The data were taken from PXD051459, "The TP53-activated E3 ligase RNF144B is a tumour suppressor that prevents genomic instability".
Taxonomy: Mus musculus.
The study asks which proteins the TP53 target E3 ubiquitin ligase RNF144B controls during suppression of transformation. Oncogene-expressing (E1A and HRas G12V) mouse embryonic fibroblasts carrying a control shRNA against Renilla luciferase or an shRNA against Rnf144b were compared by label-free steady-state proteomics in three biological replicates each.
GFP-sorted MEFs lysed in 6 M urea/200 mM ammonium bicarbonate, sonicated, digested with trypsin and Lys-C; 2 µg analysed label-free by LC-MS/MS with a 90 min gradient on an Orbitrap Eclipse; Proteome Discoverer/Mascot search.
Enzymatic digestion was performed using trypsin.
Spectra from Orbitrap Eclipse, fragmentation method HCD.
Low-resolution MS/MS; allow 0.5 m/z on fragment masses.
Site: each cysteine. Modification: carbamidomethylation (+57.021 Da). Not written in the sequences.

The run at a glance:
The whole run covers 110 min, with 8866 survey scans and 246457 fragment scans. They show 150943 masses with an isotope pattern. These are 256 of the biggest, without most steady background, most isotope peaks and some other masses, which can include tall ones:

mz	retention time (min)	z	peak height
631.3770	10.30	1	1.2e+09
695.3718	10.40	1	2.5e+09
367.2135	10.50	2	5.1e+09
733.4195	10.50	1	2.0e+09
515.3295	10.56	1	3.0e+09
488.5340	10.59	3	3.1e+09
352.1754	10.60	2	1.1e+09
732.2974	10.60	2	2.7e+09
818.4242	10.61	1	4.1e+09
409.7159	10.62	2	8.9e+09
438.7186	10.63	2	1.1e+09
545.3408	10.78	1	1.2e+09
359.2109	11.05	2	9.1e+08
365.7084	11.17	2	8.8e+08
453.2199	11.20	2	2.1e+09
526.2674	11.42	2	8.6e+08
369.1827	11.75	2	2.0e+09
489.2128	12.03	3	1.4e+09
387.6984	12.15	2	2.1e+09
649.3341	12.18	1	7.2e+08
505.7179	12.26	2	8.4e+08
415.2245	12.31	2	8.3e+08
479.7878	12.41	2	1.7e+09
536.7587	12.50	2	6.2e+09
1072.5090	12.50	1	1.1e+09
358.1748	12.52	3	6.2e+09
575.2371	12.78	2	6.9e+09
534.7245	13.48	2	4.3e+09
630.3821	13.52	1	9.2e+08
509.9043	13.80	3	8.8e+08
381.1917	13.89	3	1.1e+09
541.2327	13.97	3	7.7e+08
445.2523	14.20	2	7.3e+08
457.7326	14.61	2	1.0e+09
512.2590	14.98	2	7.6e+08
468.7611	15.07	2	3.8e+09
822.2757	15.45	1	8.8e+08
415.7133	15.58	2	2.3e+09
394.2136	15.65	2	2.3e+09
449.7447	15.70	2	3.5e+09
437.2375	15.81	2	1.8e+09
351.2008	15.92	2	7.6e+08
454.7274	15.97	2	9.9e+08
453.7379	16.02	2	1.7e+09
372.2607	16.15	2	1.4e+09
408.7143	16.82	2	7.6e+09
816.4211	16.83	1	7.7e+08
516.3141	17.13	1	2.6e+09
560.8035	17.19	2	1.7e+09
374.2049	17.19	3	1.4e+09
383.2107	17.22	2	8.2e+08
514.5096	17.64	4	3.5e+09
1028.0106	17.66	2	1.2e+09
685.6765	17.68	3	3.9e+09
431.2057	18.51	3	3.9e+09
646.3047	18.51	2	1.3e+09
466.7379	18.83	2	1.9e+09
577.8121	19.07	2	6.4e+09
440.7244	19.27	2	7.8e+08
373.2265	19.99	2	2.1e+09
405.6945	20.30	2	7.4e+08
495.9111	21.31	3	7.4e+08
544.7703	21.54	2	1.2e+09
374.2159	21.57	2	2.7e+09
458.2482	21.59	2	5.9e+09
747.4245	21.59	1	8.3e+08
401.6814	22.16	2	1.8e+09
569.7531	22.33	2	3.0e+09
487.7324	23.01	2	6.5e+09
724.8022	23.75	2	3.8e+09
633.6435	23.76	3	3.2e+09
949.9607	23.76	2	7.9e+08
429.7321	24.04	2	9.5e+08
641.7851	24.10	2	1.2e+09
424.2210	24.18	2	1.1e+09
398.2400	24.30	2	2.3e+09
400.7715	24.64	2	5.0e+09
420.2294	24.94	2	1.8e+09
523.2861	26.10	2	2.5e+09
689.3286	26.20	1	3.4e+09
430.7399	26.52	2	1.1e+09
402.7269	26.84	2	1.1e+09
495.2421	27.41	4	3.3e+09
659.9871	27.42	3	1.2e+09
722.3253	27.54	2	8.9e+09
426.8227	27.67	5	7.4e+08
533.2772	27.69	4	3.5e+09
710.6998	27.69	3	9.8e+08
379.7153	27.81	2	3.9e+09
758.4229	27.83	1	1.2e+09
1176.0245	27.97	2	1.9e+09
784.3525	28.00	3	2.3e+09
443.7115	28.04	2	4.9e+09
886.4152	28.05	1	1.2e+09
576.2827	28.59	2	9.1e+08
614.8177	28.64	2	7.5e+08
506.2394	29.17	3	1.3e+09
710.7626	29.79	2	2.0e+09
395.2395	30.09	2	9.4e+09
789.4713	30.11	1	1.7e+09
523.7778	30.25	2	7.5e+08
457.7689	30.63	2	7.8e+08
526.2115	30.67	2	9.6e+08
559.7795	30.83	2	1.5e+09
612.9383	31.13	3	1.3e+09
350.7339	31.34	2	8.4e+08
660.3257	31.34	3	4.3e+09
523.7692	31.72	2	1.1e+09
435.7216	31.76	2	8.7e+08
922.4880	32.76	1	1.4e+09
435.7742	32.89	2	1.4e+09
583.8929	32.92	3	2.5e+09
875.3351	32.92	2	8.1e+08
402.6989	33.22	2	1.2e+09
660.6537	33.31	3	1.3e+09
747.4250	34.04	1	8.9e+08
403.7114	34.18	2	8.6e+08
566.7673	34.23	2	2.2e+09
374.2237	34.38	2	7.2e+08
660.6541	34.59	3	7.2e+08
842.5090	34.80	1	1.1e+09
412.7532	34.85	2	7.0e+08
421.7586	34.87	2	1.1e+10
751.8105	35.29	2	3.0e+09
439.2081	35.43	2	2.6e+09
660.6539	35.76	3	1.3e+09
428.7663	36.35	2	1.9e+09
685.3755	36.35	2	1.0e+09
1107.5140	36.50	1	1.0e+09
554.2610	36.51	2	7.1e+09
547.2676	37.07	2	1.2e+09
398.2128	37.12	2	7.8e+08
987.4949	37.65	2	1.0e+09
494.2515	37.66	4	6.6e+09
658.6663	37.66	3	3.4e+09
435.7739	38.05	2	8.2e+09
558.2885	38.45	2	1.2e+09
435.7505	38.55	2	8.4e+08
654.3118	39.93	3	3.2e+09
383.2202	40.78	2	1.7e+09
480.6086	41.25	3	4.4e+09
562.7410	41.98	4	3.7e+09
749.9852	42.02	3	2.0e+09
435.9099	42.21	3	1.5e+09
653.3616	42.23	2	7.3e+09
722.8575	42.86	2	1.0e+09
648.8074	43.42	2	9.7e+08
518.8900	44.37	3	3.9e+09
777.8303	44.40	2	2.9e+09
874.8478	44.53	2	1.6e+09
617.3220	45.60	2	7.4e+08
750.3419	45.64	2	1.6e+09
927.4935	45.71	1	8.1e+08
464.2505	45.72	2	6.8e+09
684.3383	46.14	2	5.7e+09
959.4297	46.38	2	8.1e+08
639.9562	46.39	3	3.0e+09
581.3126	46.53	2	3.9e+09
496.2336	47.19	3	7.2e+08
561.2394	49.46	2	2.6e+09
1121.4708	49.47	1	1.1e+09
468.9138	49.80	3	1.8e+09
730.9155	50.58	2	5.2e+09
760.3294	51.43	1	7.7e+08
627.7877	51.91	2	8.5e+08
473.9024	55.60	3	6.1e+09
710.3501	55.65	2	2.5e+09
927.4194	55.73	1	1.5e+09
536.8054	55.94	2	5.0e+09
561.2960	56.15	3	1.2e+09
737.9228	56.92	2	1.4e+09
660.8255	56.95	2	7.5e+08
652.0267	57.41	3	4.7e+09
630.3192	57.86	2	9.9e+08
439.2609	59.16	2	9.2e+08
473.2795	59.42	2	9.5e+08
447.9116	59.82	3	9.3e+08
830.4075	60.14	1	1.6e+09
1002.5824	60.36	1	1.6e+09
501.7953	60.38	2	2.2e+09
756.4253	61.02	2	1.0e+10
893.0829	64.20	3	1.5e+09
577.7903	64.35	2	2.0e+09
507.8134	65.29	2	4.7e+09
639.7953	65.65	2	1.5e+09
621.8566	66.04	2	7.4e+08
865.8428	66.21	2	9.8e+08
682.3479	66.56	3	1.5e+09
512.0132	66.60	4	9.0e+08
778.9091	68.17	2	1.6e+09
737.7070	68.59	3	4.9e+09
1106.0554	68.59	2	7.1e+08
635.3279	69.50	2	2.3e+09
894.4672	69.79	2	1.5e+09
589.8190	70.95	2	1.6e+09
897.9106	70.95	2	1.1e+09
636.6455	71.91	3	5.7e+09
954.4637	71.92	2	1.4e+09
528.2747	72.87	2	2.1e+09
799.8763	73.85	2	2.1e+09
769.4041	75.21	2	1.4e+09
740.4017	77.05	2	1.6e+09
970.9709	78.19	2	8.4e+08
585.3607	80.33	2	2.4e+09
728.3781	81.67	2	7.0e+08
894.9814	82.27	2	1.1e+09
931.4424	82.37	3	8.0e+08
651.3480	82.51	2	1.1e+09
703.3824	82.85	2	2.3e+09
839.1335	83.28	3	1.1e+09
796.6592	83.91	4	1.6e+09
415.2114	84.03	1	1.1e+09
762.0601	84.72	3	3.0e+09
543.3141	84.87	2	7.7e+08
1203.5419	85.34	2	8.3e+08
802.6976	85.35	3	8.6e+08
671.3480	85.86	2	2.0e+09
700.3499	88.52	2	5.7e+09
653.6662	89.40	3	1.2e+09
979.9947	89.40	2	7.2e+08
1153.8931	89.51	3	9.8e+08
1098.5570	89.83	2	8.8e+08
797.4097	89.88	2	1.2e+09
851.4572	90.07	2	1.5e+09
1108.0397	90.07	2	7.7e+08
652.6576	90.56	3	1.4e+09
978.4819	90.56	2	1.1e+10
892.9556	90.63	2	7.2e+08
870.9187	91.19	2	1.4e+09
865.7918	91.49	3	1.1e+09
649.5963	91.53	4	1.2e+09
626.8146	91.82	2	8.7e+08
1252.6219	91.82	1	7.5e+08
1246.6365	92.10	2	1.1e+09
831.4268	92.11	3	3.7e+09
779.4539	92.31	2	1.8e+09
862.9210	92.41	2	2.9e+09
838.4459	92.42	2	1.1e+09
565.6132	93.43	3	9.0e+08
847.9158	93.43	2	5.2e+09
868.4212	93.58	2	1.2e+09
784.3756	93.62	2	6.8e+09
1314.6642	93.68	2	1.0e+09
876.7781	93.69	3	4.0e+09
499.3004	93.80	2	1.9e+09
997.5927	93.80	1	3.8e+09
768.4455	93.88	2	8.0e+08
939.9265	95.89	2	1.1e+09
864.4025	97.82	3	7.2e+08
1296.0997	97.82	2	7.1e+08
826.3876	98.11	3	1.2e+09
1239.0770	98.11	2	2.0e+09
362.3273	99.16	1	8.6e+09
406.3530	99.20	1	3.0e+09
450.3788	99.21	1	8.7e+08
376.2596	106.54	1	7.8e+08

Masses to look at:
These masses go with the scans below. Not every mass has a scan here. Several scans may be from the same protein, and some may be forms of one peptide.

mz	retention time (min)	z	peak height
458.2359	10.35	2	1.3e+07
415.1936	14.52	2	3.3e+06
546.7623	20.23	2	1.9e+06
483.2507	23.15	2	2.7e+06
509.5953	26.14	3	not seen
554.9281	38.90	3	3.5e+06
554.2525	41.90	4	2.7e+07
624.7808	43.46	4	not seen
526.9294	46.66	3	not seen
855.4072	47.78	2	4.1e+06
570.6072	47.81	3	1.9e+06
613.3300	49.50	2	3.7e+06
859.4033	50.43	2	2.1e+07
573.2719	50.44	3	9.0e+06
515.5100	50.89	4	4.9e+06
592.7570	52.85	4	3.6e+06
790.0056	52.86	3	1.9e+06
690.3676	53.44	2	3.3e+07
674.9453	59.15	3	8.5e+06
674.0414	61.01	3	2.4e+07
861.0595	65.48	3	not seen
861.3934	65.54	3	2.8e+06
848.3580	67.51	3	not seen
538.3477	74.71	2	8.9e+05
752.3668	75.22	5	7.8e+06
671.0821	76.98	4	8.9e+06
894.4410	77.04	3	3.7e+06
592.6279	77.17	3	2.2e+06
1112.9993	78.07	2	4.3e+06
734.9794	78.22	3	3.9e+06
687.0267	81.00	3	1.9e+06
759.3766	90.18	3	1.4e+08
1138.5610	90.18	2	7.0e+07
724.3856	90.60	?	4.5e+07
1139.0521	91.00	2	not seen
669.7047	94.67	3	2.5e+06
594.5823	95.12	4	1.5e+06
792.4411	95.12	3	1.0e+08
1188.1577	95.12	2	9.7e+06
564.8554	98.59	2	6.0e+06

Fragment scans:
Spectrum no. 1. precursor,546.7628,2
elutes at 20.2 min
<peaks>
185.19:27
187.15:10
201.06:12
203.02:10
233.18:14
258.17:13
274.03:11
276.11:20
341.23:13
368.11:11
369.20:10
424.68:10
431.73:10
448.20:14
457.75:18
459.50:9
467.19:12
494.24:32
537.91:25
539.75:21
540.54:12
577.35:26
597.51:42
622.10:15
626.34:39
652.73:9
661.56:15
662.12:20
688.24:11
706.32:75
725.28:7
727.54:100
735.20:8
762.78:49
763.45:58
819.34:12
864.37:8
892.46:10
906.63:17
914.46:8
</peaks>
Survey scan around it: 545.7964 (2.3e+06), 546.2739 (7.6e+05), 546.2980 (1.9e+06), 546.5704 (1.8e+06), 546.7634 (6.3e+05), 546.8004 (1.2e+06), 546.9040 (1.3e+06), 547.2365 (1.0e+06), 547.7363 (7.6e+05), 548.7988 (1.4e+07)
Hits:
- ADSIEETATR - high, 99%
Source protein: A-kinase anchor protein 13 (Akap13, E9Q394)
Assignments:
ion	m/z
b2	187.15
y2-H2O	258.17
b3	274.03
y2	276.11
y4	448.20
prec-H2O^2+	537.91
y5	577.35
y6	706.32
y7	819.34

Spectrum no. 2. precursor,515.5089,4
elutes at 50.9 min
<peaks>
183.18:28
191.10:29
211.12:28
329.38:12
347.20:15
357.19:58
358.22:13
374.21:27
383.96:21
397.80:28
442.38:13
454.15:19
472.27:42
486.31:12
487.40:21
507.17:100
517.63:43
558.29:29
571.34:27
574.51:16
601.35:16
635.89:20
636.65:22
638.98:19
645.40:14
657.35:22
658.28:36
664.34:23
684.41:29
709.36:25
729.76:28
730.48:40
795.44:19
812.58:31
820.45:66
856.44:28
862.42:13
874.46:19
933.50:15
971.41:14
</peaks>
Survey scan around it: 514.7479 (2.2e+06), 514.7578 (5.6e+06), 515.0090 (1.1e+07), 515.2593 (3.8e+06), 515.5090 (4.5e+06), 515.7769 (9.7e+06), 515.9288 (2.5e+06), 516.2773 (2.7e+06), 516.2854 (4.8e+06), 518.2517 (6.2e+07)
Hits:
- REAPFGLQNDHCVFLQK - medium, 75%
Source protein: Transforming acidic coiled-coil-containing protein 3 (Tacc3, Q9JJ11), if the peptide is right
Assignments:
ion	m/z
b3	357.19
b3 M+1	358.22
y6^2+	397.80
b4	454.15
b9^2+	507.17
b5	601.35
b6	658.28
y12^2+	729.76

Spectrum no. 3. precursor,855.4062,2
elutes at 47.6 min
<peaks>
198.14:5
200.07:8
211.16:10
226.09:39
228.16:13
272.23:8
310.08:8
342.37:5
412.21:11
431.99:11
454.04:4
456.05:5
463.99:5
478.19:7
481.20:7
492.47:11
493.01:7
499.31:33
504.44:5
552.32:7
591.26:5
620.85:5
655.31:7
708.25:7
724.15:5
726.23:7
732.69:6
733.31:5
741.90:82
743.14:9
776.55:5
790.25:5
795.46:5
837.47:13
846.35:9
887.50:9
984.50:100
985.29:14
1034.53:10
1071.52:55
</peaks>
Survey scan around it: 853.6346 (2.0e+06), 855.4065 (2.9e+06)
Hits:
- VQPQWSPPAGTEPCR - fairly high, 90%
Source protein: Cysteine--tRNA ligase, cytoplasmic (Cars1, Q9ER72)
Assignments:
ion	m/z
a2	200.07
b2-NH3	211.16
b2	228.16
y9^2+	493.01
b6-H2O	708.25
b6	726.23
y13^2+	741.90
y7	790.25
a7	795.46
prec-H2O^2+	846.35
y8	887.50
y9	984.50
y10	1071.52

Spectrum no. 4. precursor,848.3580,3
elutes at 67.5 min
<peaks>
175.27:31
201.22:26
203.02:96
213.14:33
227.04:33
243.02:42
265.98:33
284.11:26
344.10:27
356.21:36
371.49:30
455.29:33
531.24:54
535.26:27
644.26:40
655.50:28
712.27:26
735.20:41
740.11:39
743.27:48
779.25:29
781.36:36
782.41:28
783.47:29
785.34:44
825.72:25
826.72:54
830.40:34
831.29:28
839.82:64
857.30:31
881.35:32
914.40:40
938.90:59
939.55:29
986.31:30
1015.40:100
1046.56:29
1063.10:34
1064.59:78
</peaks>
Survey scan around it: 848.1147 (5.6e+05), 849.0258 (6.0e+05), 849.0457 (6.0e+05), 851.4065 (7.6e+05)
Hits:
- MAESSCDLSSMVEEENVICSHK picked at isotope +1 - fairly high, 90%
Source protein: A-kinase anchor protein 13 (Akap13, E9Q394)
Assignments:
ion	m/z
b2	203.02
y2-H2O or y4^2+	265.98
y2	284.11
y4	531.24
y5	644.26
y6	743.27
b14^2+	779.25
y13^2+ or b7	781.36
y7	857.30
y15^2+	881.35
y16^2+	938.90
y8	986.31

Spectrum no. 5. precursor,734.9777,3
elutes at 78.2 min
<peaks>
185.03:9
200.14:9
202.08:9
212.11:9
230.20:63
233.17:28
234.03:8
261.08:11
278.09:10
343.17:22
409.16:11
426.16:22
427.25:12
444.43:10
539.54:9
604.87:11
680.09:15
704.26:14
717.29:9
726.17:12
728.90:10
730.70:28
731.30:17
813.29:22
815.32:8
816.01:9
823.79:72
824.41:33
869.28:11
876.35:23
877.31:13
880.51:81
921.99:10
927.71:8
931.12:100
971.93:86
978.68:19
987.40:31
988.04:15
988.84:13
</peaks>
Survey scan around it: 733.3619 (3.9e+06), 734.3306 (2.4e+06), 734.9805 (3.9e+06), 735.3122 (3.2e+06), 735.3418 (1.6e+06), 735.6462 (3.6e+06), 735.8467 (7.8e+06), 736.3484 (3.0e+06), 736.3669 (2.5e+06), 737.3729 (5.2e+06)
Hits:
- DNLTLWTSDMQGDGEEQNK and a sodium ion in place of a proton (+21.982 Da), position not fixed by the fragments - fairly high, 90%
Source protein: 14-3-3 protein epsilon (Ywhae, P62259)
Assignments:
ion	m/z
a2	202.08
b2-H2O	212.11
b2	230.20
y2	261.08
b3	343.17
b4-H2O	426.16
y12^2+	680.09
y6	704.26
y13^2+	730.70
y14^2+	823.79
y15^2+	880.51
y16-H2O^2+	921.99
y16^2+	931.12
b17^2+	971.93
y17^2+	987.40

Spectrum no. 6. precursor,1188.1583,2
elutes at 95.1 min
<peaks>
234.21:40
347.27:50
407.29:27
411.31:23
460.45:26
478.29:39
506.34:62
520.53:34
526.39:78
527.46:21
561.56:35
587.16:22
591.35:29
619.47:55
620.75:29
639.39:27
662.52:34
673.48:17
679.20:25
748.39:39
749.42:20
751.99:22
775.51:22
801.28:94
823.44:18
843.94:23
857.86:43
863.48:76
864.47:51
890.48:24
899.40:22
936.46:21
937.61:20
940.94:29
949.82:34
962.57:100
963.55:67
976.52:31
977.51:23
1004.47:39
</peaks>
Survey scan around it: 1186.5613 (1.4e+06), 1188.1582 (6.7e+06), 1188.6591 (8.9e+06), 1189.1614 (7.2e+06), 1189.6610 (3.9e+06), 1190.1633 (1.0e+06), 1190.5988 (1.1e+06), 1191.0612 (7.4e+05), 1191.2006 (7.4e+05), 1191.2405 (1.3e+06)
Hits:
- VPTAHLEDVLPLAEDITTILSK - high, 99%
Source protein: Vitamin D-binding protein (GC, Q3MHN5, Bos taurus), a common contaminant
Assignments:
ion	m/z
y2	234.21
y3	347.27
y4	460.45
b5	506.34
y5	561.56
a6	591.35
b6	619.47
y6	662.52
b7	748.39
b7 M+1	749.42
y7	775.51
b8	863.48
b8 M+1	864.47
y8	890.48
b9	962.57
b9 M+1	963.55
y18^2+	1004.47

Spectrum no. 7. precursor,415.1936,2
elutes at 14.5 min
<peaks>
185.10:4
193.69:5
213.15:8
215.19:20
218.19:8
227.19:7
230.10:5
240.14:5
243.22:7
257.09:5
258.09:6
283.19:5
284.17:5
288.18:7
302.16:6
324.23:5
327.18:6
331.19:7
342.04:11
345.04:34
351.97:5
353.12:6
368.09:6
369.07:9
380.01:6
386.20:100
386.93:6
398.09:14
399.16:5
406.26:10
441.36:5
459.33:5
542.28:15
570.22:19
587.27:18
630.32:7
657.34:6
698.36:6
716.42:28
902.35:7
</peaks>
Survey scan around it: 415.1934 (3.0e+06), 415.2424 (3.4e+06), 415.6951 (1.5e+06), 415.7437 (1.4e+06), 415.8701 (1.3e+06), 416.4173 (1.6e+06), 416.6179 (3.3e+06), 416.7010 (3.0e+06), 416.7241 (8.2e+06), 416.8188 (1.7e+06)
Hits:
- DGDGVPGGR - high, 99%
Source protein: Rho guanine nucleotide exchange factor 1 (Arhgef1, Q61210)
Assignments:
ion	m/z
y4^2+	193.69
y2-NH3	215.19
y5^2+	243.22
b3	288.18
b4-H2O	327.18
b4	345.04
y4	386.20
prec-H2O^2+	406.26
y6	542.28
a7	570.22
y7	657.34

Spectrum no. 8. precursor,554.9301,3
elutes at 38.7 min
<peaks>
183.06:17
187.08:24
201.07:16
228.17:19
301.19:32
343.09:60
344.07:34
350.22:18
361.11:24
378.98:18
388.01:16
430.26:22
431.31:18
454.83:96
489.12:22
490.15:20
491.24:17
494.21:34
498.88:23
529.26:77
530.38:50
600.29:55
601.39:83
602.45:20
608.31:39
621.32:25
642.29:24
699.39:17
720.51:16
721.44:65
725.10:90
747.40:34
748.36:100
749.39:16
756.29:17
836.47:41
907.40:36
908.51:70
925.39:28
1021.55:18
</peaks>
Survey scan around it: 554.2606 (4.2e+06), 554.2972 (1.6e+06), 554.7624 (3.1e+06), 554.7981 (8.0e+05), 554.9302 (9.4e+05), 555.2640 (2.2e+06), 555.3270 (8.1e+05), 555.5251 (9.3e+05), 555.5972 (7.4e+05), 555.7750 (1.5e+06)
Hits:
- ERDQLNADLNSMEK - high, 99%
Source protein: Transforming acidic coiled-coil-containing protein 3 (Tacc3, Q9JJ11)
Assignments:
ion	m/z
b3^2+	201.07
y6^2+	361.11
b6^2+	378.98
y4	494.21
b4	529.26
y5	608.31
b5	642.29
y6	721.44
b6	756.29
y7	836.47
y8	907.40
b8-NH3	925.39
y9	1021.55

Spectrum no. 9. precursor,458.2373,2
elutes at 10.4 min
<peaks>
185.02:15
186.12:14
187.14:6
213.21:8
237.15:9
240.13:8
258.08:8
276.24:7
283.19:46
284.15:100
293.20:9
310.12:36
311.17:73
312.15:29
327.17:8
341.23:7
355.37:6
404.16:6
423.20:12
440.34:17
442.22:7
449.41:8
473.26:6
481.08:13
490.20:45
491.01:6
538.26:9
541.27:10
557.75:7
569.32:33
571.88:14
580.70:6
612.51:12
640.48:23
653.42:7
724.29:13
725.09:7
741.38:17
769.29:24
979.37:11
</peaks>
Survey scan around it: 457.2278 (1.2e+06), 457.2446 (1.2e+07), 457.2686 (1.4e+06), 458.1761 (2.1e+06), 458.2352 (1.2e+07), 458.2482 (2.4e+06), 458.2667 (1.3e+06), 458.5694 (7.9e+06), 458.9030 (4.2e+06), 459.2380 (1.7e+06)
Hits: unidentified

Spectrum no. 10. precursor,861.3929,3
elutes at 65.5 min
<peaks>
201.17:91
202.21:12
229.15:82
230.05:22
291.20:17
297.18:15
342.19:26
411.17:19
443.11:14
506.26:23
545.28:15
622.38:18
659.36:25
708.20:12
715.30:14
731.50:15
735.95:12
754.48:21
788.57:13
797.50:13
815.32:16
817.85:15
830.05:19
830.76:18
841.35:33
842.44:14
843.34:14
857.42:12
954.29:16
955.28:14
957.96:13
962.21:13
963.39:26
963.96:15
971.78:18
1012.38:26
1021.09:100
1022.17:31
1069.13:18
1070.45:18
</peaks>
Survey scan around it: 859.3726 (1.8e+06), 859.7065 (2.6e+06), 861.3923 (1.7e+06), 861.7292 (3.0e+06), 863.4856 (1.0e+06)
Hits:
- DLISLDSIDNHSSTGGQSDQGYGSK picked at isotope +1 - medium, 70%
- DLISLDSIDN[Deamidated]HSSTGGQSDQGYGSK - very low, 15%
Source protein: Isoform 2 of DENN domain-containing protein 4C (Dennd4c, A6H8H2-2) (or a close relative)
Assignments for the leading candidate:
ion	m/z
a2	201.17
b2	229.15
y3	291.20
b3	342.19
b4-H2O	411.17
y7	754.48
y8	841.35
y8 M+1	842.44
b8	857.42

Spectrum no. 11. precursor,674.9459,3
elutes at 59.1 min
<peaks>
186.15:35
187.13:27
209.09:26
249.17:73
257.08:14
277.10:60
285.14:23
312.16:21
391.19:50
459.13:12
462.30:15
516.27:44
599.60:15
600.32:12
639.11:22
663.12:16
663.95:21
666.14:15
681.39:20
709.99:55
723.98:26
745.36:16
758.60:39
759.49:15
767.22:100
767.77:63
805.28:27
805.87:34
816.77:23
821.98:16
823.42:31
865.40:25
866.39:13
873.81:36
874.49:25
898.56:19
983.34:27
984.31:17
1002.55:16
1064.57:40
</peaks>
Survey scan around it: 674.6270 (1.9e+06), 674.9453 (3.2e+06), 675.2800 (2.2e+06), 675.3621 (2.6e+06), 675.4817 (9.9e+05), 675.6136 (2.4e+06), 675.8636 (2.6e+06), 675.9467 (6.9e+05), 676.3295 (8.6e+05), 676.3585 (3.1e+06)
Hits:
- FENVN[Deamidated]GYTNCCFGFHR - fairly high, 85%
Source protein: Asparagine synthetase [glutamine-hydrolyzing] (Asns, Q61024)
Assignments:
ion	m/z
a2	249.17
b2	277.10
y2	312.16
b3	391.19
y3	459.13
y4	516.27
y9^2+	599.60
y10^2+	681.39
y11^2+	709.99
b12-H2O^2+	745.36
y12^2+	767.22
y6-H2O	805.28
y13^2+	816.77
y6	823.42
y14^2+	873.81
y7	983.34
y7 M+1	984.31

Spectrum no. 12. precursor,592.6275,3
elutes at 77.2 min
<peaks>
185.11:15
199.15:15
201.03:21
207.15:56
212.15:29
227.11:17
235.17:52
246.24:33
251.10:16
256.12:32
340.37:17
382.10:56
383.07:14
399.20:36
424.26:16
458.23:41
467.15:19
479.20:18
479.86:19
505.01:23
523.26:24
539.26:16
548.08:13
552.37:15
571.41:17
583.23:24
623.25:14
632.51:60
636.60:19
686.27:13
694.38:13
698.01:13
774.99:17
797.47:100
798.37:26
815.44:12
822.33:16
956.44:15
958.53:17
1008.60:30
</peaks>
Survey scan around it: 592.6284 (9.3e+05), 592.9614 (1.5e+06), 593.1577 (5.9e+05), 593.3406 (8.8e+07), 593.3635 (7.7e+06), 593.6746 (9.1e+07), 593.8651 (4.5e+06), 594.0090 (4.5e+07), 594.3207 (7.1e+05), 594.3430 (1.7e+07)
Hits:
- AYFMPASPNPELPDVK - high, 99%
Source protein: Vitamin D-binding protein (GC, Q3MHN5, Bos taurus), a common contaminant
Assignments:
ion	m/z
a2	207.15
b2	235.17
y2	246.24
b3	382.10
b3 M+1	383.07
y7^2+	399.20
b8-H2O^2+	424.26
y4	458.23
y9^2+	505.01
y5	571.41
y12^2+	632.51
y13^2+	698.01
y7	797.47
y7 M+1	798.37
b15^2+	815.44
y9	1008.60

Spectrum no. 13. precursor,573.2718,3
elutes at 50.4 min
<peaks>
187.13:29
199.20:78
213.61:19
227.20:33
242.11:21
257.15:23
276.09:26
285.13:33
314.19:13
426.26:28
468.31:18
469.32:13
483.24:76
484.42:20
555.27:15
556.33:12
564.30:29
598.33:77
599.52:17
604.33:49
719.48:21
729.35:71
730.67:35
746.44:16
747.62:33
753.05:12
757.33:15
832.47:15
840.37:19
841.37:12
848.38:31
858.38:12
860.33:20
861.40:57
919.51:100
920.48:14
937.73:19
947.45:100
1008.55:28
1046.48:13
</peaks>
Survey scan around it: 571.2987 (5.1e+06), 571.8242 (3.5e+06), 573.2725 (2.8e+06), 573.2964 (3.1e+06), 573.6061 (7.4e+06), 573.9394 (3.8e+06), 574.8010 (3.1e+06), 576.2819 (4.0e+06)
Hits:
- SVLQQTGGSMMDGPGPR - high, 99%
Source protein: Serine/arginine repetitive matrix protein 2 (Srrm2, Q8BTI8)
Assignments:
ion	m/z
b2	187.13
y4^2+	213.61
y5^2+	242.11
y4	426.26
y5	483.24
y5 M+1	484.42
y6	598.33
y6 M+1	599.52
y7	729.35
y15-H2O^2+	757.33
b9	858.38
y8	860.33
y9	947.45

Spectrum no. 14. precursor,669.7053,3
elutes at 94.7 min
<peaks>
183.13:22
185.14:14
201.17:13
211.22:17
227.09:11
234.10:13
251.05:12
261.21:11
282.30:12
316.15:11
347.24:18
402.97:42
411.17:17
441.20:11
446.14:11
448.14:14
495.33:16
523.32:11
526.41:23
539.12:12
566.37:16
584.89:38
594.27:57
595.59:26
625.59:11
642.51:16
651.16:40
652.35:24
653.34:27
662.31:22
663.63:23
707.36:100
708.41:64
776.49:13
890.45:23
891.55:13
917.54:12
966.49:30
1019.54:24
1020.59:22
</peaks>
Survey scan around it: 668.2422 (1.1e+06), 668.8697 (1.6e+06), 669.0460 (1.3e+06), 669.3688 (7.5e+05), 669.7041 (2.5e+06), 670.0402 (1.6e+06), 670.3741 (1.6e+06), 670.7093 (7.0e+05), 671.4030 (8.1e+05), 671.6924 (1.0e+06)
Relative to scan 6, the neutral mass is about 368.21 Da lighter. Shared peaks include that scan's y2, y3, y6 and y8. Moved by the same mass: that scan's b6 to 251.05 (b2 here), b9 to 594.27 (b5 here).
Hits:
- HLEDVLPLAEDITTILSK - high, 99%
Source protein: Vitamin D-binding protein (GC, Q3MHN5, Bos taurus), a common contaminant
Assignments:
ion	m/z
y2	234.10
b2	251.05
y3	347.24
b7^2+	402.97
b5	594.27
y12^2+	651.16
y6	662.31
b6 or y13^2+	707.36
y8	890.45
y8 M+1	891.55
b8	917.54
y9	1019.54

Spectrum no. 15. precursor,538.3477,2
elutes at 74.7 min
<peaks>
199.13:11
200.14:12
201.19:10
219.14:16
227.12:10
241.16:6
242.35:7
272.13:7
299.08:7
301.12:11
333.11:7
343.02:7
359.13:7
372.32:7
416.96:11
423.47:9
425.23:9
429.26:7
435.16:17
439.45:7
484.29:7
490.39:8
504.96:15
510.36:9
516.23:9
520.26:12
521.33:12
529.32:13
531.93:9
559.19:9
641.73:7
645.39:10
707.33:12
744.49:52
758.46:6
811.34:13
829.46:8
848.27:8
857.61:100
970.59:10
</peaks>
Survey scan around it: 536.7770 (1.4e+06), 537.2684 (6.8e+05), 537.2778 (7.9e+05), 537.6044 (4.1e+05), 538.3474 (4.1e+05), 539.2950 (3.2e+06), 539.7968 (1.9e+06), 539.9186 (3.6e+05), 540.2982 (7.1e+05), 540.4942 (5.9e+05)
Hits:
- VVVHPLVLLS - high, 99%
Source protein: 26S proteasome non-ATPase regulatory subunit 7 (Psmd7, P26516)
Assignments:
ion	m/z
b2	199.13
y2	219.14
b8^2+	429.26
b4	435.16
y8^2+	439.45
prec-H2O^2+	529.32
b6	645.39
b7	744.49
a8	829.46
b8	857.61
b9	970.59

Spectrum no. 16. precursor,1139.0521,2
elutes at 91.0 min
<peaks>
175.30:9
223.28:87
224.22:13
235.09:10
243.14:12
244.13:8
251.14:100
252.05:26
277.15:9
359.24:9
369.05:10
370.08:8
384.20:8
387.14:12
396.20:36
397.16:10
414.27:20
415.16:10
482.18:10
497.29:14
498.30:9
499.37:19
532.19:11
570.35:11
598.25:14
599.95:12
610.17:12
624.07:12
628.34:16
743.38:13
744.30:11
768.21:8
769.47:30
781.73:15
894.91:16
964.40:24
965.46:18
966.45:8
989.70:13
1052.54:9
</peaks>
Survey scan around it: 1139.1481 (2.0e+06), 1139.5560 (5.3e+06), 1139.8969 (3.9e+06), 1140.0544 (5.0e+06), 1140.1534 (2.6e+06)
Hits:
- HLYTLDGGDIINALCFSPN[Deamidated]R - fairly high, 95%
Source protein: Small ribosomal subunit protein RACK1 (Rack1, P68040)
Assignments:
ion	m/z
a2	223.28
b2	251.14
y3	387.14
b3-H2O	396.20
b3-H2O M+1	397.16
b3	414.27
b4-H2O	497.29
b11^2+	599.95
b5	628.34
b6	743.38
y8	965.46
y8 M+1	966.45

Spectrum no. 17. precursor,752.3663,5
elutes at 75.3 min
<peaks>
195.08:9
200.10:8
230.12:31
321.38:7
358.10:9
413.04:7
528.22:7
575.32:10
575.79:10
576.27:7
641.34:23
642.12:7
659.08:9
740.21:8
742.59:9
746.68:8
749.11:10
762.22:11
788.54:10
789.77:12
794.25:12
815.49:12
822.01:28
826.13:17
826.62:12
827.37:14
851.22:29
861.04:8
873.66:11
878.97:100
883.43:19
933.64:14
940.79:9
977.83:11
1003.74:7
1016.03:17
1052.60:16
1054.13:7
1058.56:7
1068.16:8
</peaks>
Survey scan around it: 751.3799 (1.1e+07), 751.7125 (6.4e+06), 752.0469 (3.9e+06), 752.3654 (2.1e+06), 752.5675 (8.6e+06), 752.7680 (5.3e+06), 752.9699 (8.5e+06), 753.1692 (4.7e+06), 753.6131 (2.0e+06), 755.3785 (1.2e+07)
Hits:
- TQQVEQDMFAHPYQYELDHFTPPQSVLQRPK - fairly high, 90%
Source protein: Exosome complex component 10 (Exosc10, P56960)
Assignments:
ion	m/z
b2	230.12
y5^2+	321.38
b3	358.10
y4	528.22
y10^2+	575.32
y5	641.34
b13^2+	788.54
y21^3+	861.04
y23^3+ or b15^2+	933.64
y9	1052.60

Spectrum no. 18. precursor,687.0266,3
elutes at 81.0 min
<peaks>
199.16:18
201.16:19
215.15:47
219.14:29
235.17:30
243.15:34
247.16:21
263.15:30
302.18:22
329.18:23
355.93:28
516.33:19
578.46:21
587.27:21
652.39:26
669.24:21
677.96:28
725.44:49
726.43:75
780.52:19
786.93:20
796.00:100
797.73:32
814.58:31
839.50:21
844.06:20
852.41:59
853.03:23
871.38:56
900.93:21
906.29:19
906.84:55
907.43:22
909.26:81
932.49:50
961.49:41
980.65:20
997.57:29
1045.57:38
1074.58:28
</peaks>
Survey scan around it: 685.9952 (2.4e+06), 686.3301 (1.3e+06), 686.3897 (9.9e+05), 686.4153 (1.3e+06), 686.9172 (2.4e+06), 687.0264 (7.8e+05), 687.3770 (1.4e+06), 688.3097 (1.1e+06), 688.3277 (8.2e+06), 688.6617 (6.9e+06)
Hits:
- EIIIDSTNVIFHCAATVR - fairly high, 90%
Source protein: Fatty acyl-CoA reductase 1 (Far1, Q922J9)
Assignments:
ion	m/z
a2	215.15
b2	243.15
y10-H2O^2+	578.46
y10^2+	587.27
y14-H2O^2+	786.93
y14^2+	796.00
y7	814.58
y15^2+	852.41
y16^2+	909.26
y8	961.49
y9	1074.58

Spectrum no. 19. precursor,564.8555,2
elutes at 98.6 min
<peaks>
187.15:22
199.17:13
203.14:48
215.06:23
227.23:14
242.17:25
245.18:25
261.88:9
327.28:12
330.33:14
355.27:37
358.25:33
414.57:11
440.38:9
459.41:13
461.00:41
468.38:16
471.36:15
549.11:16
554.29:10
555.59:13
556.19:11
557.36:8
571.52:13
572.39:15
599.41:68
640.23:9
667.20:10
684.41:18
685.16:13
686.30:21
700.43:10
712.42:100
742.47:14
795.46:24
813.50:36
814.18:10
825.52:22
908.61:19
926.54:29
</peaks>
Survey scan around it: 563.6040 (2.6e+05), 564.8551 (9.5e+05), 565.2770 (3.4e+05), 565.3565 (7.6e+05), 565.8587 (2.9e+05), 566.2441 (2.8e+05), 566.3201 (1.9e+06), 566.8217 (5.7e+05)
Hits:
- LTPFILGALIA - high, 99%
Source protein: Glucose-6-phosphate isomerase (Gpi, P06745)
Assignments:
ion	m/z
a2	187.15
y2	203.14
b2	215.06
b4	459.41
b5-H2O	554.29
y6	557.36
b5	572.39
b7	742.47
b8-H2O	795.46
b8	813.50
b9-H2O	908.61
b9	926.54

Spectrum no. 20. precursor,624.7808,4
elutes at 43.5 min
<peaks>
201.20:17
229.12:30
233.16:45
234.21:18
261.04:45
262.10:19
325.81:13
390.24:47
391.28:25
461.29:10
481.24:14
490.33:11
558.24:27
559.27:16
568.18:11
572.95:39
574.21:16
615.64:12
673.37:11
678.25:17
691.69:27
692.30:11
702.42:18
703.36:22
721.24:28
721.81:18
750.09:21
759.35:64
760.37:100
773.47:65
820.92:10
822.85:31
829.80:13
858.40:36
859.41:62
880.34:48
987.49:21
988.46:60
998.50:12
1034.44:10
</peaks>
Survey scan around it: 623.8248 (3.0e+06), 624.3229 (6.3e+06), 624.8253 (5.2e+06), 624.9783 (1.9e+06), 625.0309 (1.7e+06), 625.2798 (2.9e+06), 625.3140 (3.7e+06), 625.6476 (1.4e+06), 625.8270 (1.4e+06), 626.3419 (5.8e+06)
Hits:
- KVTWYCCGPTVYDASHMGHAR - fairly high, 90%
Source protein: Cysteine--tRNA ligase, cytoplasmic (Cars1, Q9ER72)
Assignments:
ion	m/z
y2-NH3	229.12
y13^3+	481.24
y10^2+	572.95
b5	678.25
y13^2+	721.24
y14^2+	750.09
y15-H2O^2+	820.92
y15^2+	829.80
b7	998.50

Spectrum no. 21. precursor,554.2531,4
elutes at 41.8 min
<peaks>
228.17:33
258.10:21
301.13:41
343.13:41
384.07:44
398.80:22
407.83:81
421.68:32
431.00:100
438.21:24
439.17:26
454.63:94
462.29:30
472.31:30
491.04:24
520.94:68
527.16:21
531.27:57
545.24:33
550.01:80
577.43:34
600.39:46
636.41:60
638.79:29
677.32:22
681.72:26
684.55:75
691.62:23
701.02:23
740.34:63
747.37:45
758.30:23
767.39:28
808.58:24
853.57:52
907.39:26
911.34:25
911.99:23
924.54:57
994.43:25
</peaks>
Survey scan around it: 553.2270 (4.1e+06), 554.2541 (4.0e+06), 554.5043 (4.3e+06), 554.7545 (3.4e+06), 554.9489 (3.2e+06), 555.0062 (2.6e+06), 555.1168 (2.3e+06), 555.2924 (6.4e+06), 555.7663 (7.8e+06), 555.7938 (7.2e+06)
Hits:
- YHHCTDEPLHAIYDSVEK - high, 99%
Source protein: Asparagine synthetase [glutamine-hydrolyzing] (Asns, Q61024)
Assignments:
ion	m/z
y2-H2O	258.10
b2	301.13
b6^2+	407.83
b10^3+	431.00
b3	438.21
b11^3+	454.63
y4	462.29
b7^2+	472.31
b8^2+	520.94
y9^2+	531.27
prec-H2O^4+	550.01
y5 or b9^2+	577.43
y11^2+	636.41
y16^3+	638.79
b11^2+	681.72
y17^3+	684.55
y12^2+	701.02
y6	740.34
y13^2+	758.30
y7	853.57
y8-NH3	907.39
b15-H2O^2+	911.34
y8	924.54

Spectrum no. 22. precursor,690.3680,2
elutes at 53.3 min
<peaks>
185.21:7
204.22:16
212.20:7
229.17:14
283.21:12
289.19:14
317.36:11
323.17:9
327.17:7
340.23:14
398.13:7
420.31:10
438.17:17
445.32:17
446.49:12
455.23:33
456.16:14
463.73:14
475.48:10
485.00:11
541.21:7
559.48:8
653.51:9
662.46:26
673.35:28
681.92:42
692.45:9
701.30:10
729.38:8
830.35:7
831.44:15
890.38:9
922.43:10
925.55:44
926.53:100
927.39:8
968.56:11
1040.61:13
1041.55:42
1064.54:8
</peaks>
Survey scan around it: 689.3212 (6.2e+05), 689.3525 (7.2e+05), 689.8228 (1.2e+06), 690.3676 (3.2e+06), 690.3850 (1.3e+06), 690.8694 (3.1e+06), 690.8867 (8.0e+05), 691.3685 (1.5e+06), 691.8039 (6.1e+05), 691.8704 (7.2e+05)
Hits:
- GPGQDPQAALGALGK - fairly high, 90%
Source protein: Valine--tRNA ligase (Vars1, Q9Z1Q9)
Assignments:
ion	m/z
y2	204.22
b3	212.20
y3	317.36
b4-NH3	323.17
b4	340.23
b5-NH3	438.17
y5	445.32
b5	455.23
y10	925.55
y11	1040.61

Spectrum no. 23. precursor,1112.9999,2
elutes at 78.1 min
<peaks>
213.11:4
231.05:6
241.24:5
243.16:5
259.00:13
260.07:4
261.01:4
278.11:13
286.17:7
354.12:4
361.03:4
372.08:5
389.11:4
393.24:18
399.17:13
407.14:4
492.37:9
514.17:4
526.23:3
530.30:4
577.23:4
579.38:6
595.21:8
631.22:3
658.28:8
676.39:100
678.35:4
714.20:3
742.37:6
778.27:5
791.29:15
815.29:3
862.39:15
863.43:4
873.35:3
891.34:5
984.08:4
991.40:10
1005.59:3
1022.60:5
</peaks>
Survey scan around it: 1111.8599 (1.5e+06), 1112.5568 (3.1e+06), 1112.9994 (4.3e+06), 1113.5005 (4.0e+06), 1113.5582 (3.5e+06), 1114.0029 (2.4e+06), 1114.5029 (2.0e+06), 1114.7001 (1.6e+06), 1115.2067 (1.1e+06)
Hits:
- EELN[Deamidated]GSFLNQTEADPSVDMK - fairly high, 95%
Source protein: Serine/arginine repetitive matrix protein 2 (Srrm2, Q8BTI8)
Assignments:
ion	m/z
a2	231.05
b2	259.00
y2	278.11
b3-H2O	354.12
b3	372.08
y3	393.24
y4	492.37
b5-H2O	526.23
y5	579.38
b6	631.22
y6-H2O	658.28
y6	676.39
b7	778.27
y7	791.29
y8	862.39
b8-H2O	873.35
b8	891.34
y18^2+	984.08
y9	991.40

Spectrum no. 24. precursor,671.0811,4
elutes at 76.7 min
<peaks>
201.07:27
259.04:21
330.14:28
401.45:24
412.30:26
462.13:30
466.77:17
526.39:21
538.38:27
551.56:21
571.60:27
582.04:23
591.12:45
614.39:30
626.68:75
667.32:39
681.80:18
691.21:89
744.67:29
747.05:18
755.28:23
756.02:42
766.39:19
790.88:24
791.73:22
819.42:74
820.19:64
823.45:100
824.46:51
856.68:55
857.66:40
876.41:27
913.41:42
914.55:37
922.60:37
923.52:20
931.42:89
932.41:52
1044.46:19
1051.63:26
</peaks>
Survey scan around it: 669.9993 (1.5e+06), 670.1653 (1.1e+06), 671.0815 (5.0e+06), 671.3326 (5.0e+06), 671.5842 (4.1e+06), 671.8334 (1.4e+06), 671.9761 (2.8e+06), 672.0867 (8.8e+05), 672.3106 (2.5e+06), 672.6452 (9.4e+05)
Hits:
- TFEHVTSEIGAEEAEEVGVEHLLR - high, 99%
Source protein: 26S proteasome non-ATPase regulatory subunit 7 (Psmd7, P26516)
Assignments:
ion	m/z
y3	401.45
y7^2+	412.30
y9^2+	526.39
y4	538.38
b10^2+	551.56
y10^2+	591.12
b5	614.39
y5	667.32
y12^2+	691.21
y13^2+ or b21-H2O^3+	755.28
y6	766.39
y14^2+	790.88
y15^2+	819.42
y7	823.45
y7 M+1	824.46
y16^2+	876.41
b8-H2O	913.41
y8	922.60
y8 M+1	923.52
b8	931.42
b8 M+1	932.41
b9	1044.46
y9	1051.63

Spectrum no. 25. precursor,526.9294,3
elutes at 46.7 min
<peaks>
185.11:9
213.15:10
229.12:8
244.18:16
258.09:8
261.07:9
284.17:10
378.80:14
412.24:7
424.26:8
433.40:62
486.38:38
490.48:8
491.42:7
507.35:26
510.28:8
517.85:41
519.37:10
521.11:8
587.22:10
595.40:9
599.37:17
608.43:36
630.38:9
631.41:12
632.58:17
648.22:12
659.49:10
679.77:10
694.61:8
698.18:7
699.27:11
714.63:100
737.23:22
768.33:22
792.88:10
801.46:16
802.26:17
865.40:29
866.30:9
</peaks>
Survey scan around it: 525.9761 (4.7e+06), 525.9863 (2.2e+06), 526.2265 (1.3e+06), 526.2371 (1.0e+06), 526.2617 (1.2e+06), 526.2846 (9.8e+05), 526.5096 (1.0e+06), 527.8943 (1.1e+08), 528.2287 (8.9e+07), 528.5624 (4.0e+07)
Hits:
- RSLELDPCTGFQR - high, 99%
Source protein: Poly(A)-specific ribonuclease PARN (Parn, Q8VDG3)
Assignments:
ion	m/z
b2	244.18
y7^2+	433.40
b4 or b8^2+	486.38
y4	507.35
prec-H2O^3+	521.11
b5	599.37
y5	608.43
y11-H2O^2+	659.49
b6	714.63
y6	768.33
y7	865.40
y7 M+1	866.30

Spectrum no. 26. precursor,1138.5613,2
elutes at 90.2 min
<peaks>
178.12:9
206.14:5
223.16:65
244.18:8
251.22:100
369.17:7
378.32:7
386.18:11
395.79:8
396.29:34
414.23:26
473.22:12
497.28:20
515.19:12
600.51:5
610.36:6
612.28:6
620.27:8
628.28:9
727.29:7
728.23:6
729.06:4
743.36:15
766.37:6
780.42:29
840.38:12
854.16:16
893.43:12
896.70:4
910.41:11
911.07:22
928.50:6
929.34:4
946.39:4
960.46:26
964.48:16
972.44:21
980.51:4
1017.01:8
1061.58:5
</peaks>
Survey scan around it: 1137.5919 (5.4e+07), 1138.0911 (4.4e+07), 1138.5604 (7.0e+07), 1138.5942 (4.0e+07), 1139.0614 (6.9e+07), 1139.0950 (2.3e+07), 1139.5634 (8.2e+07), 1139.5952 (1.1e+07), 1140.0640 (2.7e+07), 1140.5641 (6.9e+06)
Compared with scan 16, the neutral mass is about 0.98 Da lighter. Recurring here: scan 16's b2, b3, b5 and b6.
Hits:
- HLYTLDGGDIINALCFSPNR - high, 99%
Source protein: Small ribosomal subunit protein RACK1 (Rack1, P68040)
Assignments:
ion	m/z
a2	223.16
b2	251.22
y3-NH3	369.17
y3 or a3	386.18
b3-H2O	396.29
b3	414.23
y4	473.22
b4-H2O	497.28
b4	515.19
b5-H2O	610.36
y5	620.27
b5	628.28
b6	743.36
y6	780.42
b8-NH3	840.38
y7	893.43
y8-H2O	946.39
y8	964.48
b9	972.44

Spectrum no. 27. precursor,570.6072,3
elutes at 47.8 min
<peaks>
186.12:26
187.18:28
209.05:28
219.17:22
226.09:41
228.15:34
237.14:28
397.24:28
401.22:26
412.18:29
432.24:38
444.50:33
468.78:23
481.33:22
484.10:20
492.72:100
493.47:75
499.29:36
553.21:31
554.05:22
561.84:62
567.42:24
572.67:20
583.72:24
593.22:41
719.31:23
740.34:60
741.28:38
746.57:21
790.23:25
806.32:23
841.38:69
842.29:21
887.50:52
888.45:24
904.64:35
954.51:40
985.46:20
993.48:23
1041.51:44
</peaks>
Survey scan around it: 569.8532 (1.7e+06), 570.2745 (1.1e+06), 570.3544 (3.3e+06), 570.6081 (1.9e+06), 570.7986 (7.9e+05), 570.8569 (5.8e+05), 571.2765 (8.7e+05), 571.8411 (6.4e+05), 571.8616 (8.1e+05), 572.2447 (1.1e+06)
Same neutral mass as scan 3, in a different charge state and at about the same time. Shared peaks include that scan's b2, y7, y8 and y9^2+.
Hits:
- VQPQWSPPAGTEPCR - high, 99%
Source protein: Cysteine--tRNA ligase, cytoplasmic (Cars1, Q9ER72)
Assignments:
ion	m/z
b2	228.15
b7^2+	412.18
y3	432.24
y8^2+	444.50
y9^2+	492.72
y6	719.31
y7	790.23
y14^2+ or b7-NH3	806.32
y8	887.50
y8 M+1	888.45

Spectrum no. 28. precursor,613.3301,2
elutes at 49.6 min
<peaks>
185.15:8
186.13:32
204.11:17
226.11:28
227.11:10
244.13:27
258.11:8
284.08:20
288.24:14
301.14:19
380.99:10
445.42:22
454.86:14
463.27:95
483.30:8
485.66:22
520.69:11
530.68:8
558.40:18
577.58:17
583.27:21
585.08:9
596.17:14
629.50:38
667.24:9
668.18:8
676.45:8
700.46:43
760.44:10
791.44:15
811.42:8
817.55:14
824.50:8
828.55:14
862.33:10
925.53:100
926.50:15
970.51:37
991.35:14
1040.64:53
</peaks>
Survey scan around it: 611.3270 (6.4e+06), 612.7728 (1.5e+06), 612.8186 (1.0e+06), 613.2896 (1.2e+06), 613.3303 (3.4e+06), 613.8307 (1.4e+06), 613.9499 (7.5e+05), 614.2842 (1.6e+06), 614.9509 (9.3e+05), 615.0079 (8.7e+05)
Compared with scan 22, the neutral mass is about 154.08 Da lighter. Recurring here: that scan's y2, y5, y10 and y11. Moved by the same mass: that scan's b4 to 186.13 (b2 here), b5 to 301.14 (b3 here).
Hits:
- GQDPQAALGALGK - high, 99%
Source protein: Valine--tRNA ligase (Vars1, Q9Z1Q9)
Assignments:
ion	m/z
b2	186.13
y2	204.11
b3-NH3	284.08
b3	301.14
y5	445.42
y10^2+	463.27
y6	558.40
y12^2+	585.08
y7	629.50
y8	700.46
y9-NH3	811.42
y9	828.55
y10	925.53
y10 M+1	926.50
y11	1040.64

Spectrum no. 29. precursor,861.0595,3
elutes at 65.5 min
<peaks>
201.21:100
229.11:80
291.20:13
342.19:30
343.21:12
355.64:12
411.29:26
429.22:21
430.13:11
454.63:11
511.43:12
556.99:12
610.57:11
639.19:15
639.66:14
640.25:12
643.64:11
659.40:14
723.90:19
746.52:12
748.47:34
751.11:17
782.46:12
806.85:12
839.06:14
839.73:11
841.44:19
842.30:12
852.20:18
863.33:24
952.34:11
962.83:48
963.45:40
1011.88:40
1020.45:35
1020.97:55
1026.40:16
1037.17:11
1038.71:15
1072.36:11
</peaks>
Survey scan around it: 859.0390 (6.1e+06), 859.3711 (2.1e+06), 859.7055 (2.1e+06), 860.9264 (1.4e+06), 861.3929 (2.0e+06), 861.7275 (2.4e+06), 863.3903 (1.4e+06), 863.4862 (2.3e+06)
Hits:
- DLISLDSIDNHSSTGGQSDQGYGSK - high, 99%
Source protein: Isoform 2 of DENN domain-containing protein 4C (Dennd4c, A6H8H2-2) (or a close relative)
Assignments:
ion	m/z
a2	201.21
b2	229.11
y3	291.20
b3	342.19
b4-H2O	411.29
b4	429.22
y15^2+	748.47
b16^2+	806.85
y8	841.44
y8 M+1	842.30
y17^2+	863.33
y9-NH3	952.34
y19^2+	962.83
y20^2+	1020.45
y10	1026.40

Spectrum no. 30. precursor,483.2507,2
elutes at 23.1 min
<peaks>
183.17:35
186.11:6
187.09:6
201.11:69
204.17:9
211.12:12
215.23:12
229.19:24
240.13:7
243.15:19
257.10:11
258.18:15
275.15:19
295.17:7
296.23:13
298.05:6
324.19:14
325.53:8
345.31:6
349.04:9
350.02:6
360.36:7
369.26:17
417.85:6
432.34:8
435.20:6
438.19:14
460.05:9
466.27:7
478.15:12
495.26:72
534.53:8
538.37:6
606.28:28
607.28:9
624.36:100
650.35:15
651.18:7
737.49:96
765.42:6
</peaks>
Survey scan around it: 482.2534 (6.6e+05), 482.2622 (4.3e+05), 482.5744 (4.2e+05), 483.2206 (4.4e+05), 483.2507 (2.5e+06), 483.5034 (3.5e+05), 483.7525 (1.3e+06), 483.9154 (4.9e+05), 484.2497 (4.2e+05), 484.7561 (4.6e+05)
Hits:
- EVIEGYQK - high, 99%
Source protein: Transforming acidic coiled-coil-containing protein 3 (Tacc3, Q9JJ11)
Assignments:
ion	m/z
a2	201.11
b2-H2O	211.12
b2	229.19
y2-H2O	257.10
y2-NH3	258.18
y2	275.15
b3-H2O	324.19
y6^2+	369.26
y3	438.19
y4	495.26
y5-H2O	606.28
y5	624.36
y6	737.49

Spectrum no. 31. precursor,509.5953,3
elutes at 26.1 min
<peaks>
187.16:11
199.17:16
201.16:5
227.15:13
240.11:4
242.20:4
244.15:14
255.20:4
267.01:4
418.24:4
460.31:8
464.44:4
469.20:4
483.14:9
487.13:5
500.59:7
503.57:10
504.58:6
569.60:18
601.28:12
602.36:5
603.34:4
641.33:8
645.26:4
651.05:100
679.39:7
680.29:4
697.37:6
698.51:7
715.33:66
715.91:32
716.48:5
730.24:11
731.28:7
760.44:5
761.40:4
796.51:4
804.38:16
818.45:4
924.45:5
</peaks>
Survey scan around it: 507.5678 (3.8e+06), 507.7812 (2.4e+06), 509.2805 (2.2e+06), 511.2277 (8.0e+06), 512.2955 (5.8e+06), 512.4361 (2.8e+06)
Hits:
- PEYGRPSVSAPNPR - high, 99%
Source protein: Valine--tRNA ligase (Vars1, Q9Z1Q9)
Assignments:
ion	m/z
a2	199.17
b2	227.15
y4^2+	242.20
y2-NH3	255.20
y4	483.14
b9^2+	487.13
prec-H2O^3+	503.57
y11^2+	569.60
y6	641.33
y12^2+	651.05
y13^2+	715.33
y9	924.45

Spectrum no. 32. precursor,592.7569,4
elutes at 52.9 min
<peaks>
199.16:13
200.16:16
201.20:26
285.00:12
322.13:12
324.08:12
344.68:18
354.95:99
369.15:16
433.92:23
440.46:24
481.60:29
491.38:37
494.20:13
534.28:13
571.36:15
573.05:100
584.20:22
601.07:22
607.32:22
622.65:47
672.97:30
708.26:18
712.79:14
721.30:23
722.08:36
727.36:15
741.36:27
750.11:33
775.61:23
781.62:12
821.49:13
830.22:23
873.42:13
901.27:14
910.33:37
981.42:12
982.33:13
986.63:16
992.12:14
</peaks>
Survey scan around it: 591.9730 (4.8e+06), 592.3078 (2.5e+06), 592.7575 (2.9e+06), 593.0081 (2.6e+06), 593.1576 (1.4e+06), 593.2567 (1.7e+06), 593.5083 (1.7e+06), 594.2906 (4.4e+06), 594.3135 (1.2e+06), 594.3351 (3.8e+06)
Compared with scan 20, the neutral mass is about 128.10 Da lighter. The peaks in common include that scan's y10^2+, y13^2+, y13^3+, y14^2+ and y15^2+.
Hits:
- VTWYCCGPTVYDASHMGHAR - high, 99%
Source protein: Cysteine--tRNA ligase, cytoplasmic (Cars1, Q9ER72)
Assignments:
ion	m/z
b2	201.20
y6^2+	354.95
y8^2+	433.92
y4	440.46
y13^3+	481.60
y9^2+	491.38
y5	571.36
y10^2+	573.05
y16^3+	607.32
y11^2+	622.65
y12^2+	672.97
y6	708.26
y13^2+	721.30
y14^2+	750.11
y15^2+	830.22
y16^2+	910.33
y9	981.42

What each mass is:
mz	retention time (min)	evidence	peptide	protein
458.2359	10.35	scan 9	unassigned	-
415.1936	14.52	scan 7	DGDGVPGGR	Arhgef1
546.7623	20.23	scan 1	ADSIEETATR	Akap13
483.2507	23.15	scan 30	EVIEGYQK	Tacc3
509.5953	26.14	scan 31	PEYGRPSVSAPNPR	Vars1
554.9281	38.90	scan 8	ERDQLNADLNSMEK	Tacc3
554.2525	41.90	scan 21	YHHCTDEPLHAIYDSVEK	Asns
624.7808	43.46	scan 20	KVTWYCCGPTVYDASHMGHAR	Cars1
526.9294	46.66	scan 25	RSLELDPCTGFQR	Parn
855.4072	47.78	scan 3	VQPQWSPPAGTEPCR	Cars1
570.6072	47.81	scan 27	VQPQWSPPAGTEPCR	Cars1
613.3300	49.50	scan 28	GQDPQAALGALGK	Vars1
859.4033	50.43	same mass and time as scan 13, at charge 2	SVLQQTGGSMMDGPGPR	Srrm2
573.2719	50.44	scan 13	SVLQQTGGSMMDGPGPR	Srrm2
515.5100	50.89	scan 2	REAPFGLQNDHCVFLQK (uncertain)	Tacc3, if the peptide is right
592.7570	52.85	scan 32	VTWYCCGPTVYDASHMGHAR	Cars1
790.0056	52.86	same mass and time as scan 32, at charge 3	VTWYCCGPTVYDASHMGHAR	Cars1
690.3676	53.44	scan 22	GPGQDPQAALGALGK	Vars1
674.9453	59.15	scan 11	FENVN[Deamidated]GYTNCCFGFHR	Asns
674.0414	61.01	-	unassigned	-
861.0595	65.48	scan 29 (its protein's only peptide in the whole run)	DLISLDSIDNHSSTGGQSDQGYGSK	Dennd4c (or a close relative) (rests on one peptide)
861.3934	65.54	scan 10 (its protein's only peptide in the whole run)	DLISLDSIDNHSSTGGQSDQGYGSK picked at isotope +1 (uncertain)	Dennd4c (or a close relative) (rests on one peptide)
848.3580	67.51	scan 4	MAESSCDLSSMVEEENVICSHK picked at isotope +1	Akap13
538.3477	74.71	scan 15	VVVHPLVLLS	Psmd7
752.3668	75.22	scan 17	TQQVEQDMFAHPYQYELDHFTPPQSVLQRPK	Exosc10
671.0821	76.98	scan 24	TFEHVTSEIGAEEAEEVGVEHLLR	Psmd7
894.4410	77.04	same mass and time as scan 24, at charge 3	TFEHVTSEIGAEEAEEVGVEHLLR	Psmd7
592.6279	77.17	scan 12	AYFMPASPNPELPDVK	GC of Bos taurus, a contaminant
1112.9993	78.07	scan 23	EELN[Deamidated]GSFLNQTEADPSVDMK	Srrm2
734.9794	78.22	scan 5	DNLTLWTSDMQGDGEEQNK + a sodium ion in place of a proton (+21.982 Da) (site open)	Ywhae
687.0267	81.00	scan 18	EIIIDSTNVIFHCAATVR	Far1
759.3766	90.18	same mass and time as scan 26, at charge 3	HLYTLDGGDIINALCFSPNR	Rack1
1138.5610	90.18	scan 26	HLYTLDGGDIINALCFSPNR	Rack1
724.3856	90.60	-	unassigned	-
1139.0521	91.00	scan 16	HLYTLDGGDIINALCFSPN[Deamidated]R	Rack1
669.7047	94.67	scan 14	HLEDVLPLAEDITTILSK	GC of Bos taurus, a contaminant
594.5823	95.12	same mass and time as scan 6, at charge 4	VPTAHLEDVLPLAEDITTILSK	GC of Bos taurus, a contaminant
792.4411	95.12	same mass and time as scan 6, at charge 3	VPTAHLEDVLPLAEDITTILSK	GC of Bos taurus, a contaminant
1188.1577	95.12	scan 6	VPTAHLEDVLPLAEDITTILSK	GC of Bos taurus, a contaminant
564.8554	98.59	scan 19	LTPFILGALIA	Gpi

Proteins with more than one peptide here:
- Scans 1 and 4: 2 peptides of A-kinase anchor protein 13 (Akap13, E9Q394). These scans cover residues 349-370 and 1216-1225 of its 2776 residues.
- Scans 3, 20, 27 and 32: 3 peptides of Cysteine--tRNA ligase, cytoplasmic (Cars1, Q9ER72). These scans cover residues 97-111 and 132-152 of its 831 residues.
- Scans 6, 12 and 14: 3 peptides of Vitamin D-binding protein (GC, Q3MHN5, Bos taurus), a common contaminant. These scans cover residues 243-264 and 311-326 of its 474 residues.
- Scans 8 and 30: 2 peptides of Transforming acidic coiled-coil-containing protein 3 (Tacc3, Q9JJ11). These scans cover residues 500-513 and 527-534 of its 631 residues. Scan 2 may belong here too.
- Scans 11 and 21: 2 peptides of Asparagine synthetase [glutamine-hydrolyzing] (Asns, Q61024). These scans cover residues 34-49 and 204-221 of its 561 residues.
- Scans 13 and 23: 2 peptides of Serine/arginine repetitive matrix protein 2 (Srrm2, Q8BTI8). These scans cover residues 1310-1329 and 2099-2115 of its 2703 residues.
- Scans 15 and 24: 2 peptides of 26S proteasome non-ATPase regulatory subunit 7 (Psmd7, P26516). These scans cover residues 9-18 and 154-177 of its 321 residues.
- Scans 22, 28 and 31: 3 peptides of Valine--tRNA ligase (Vars1, Q9Z1Q9). These scans cover residues 123-137 and 320-333 of its 1263 residues.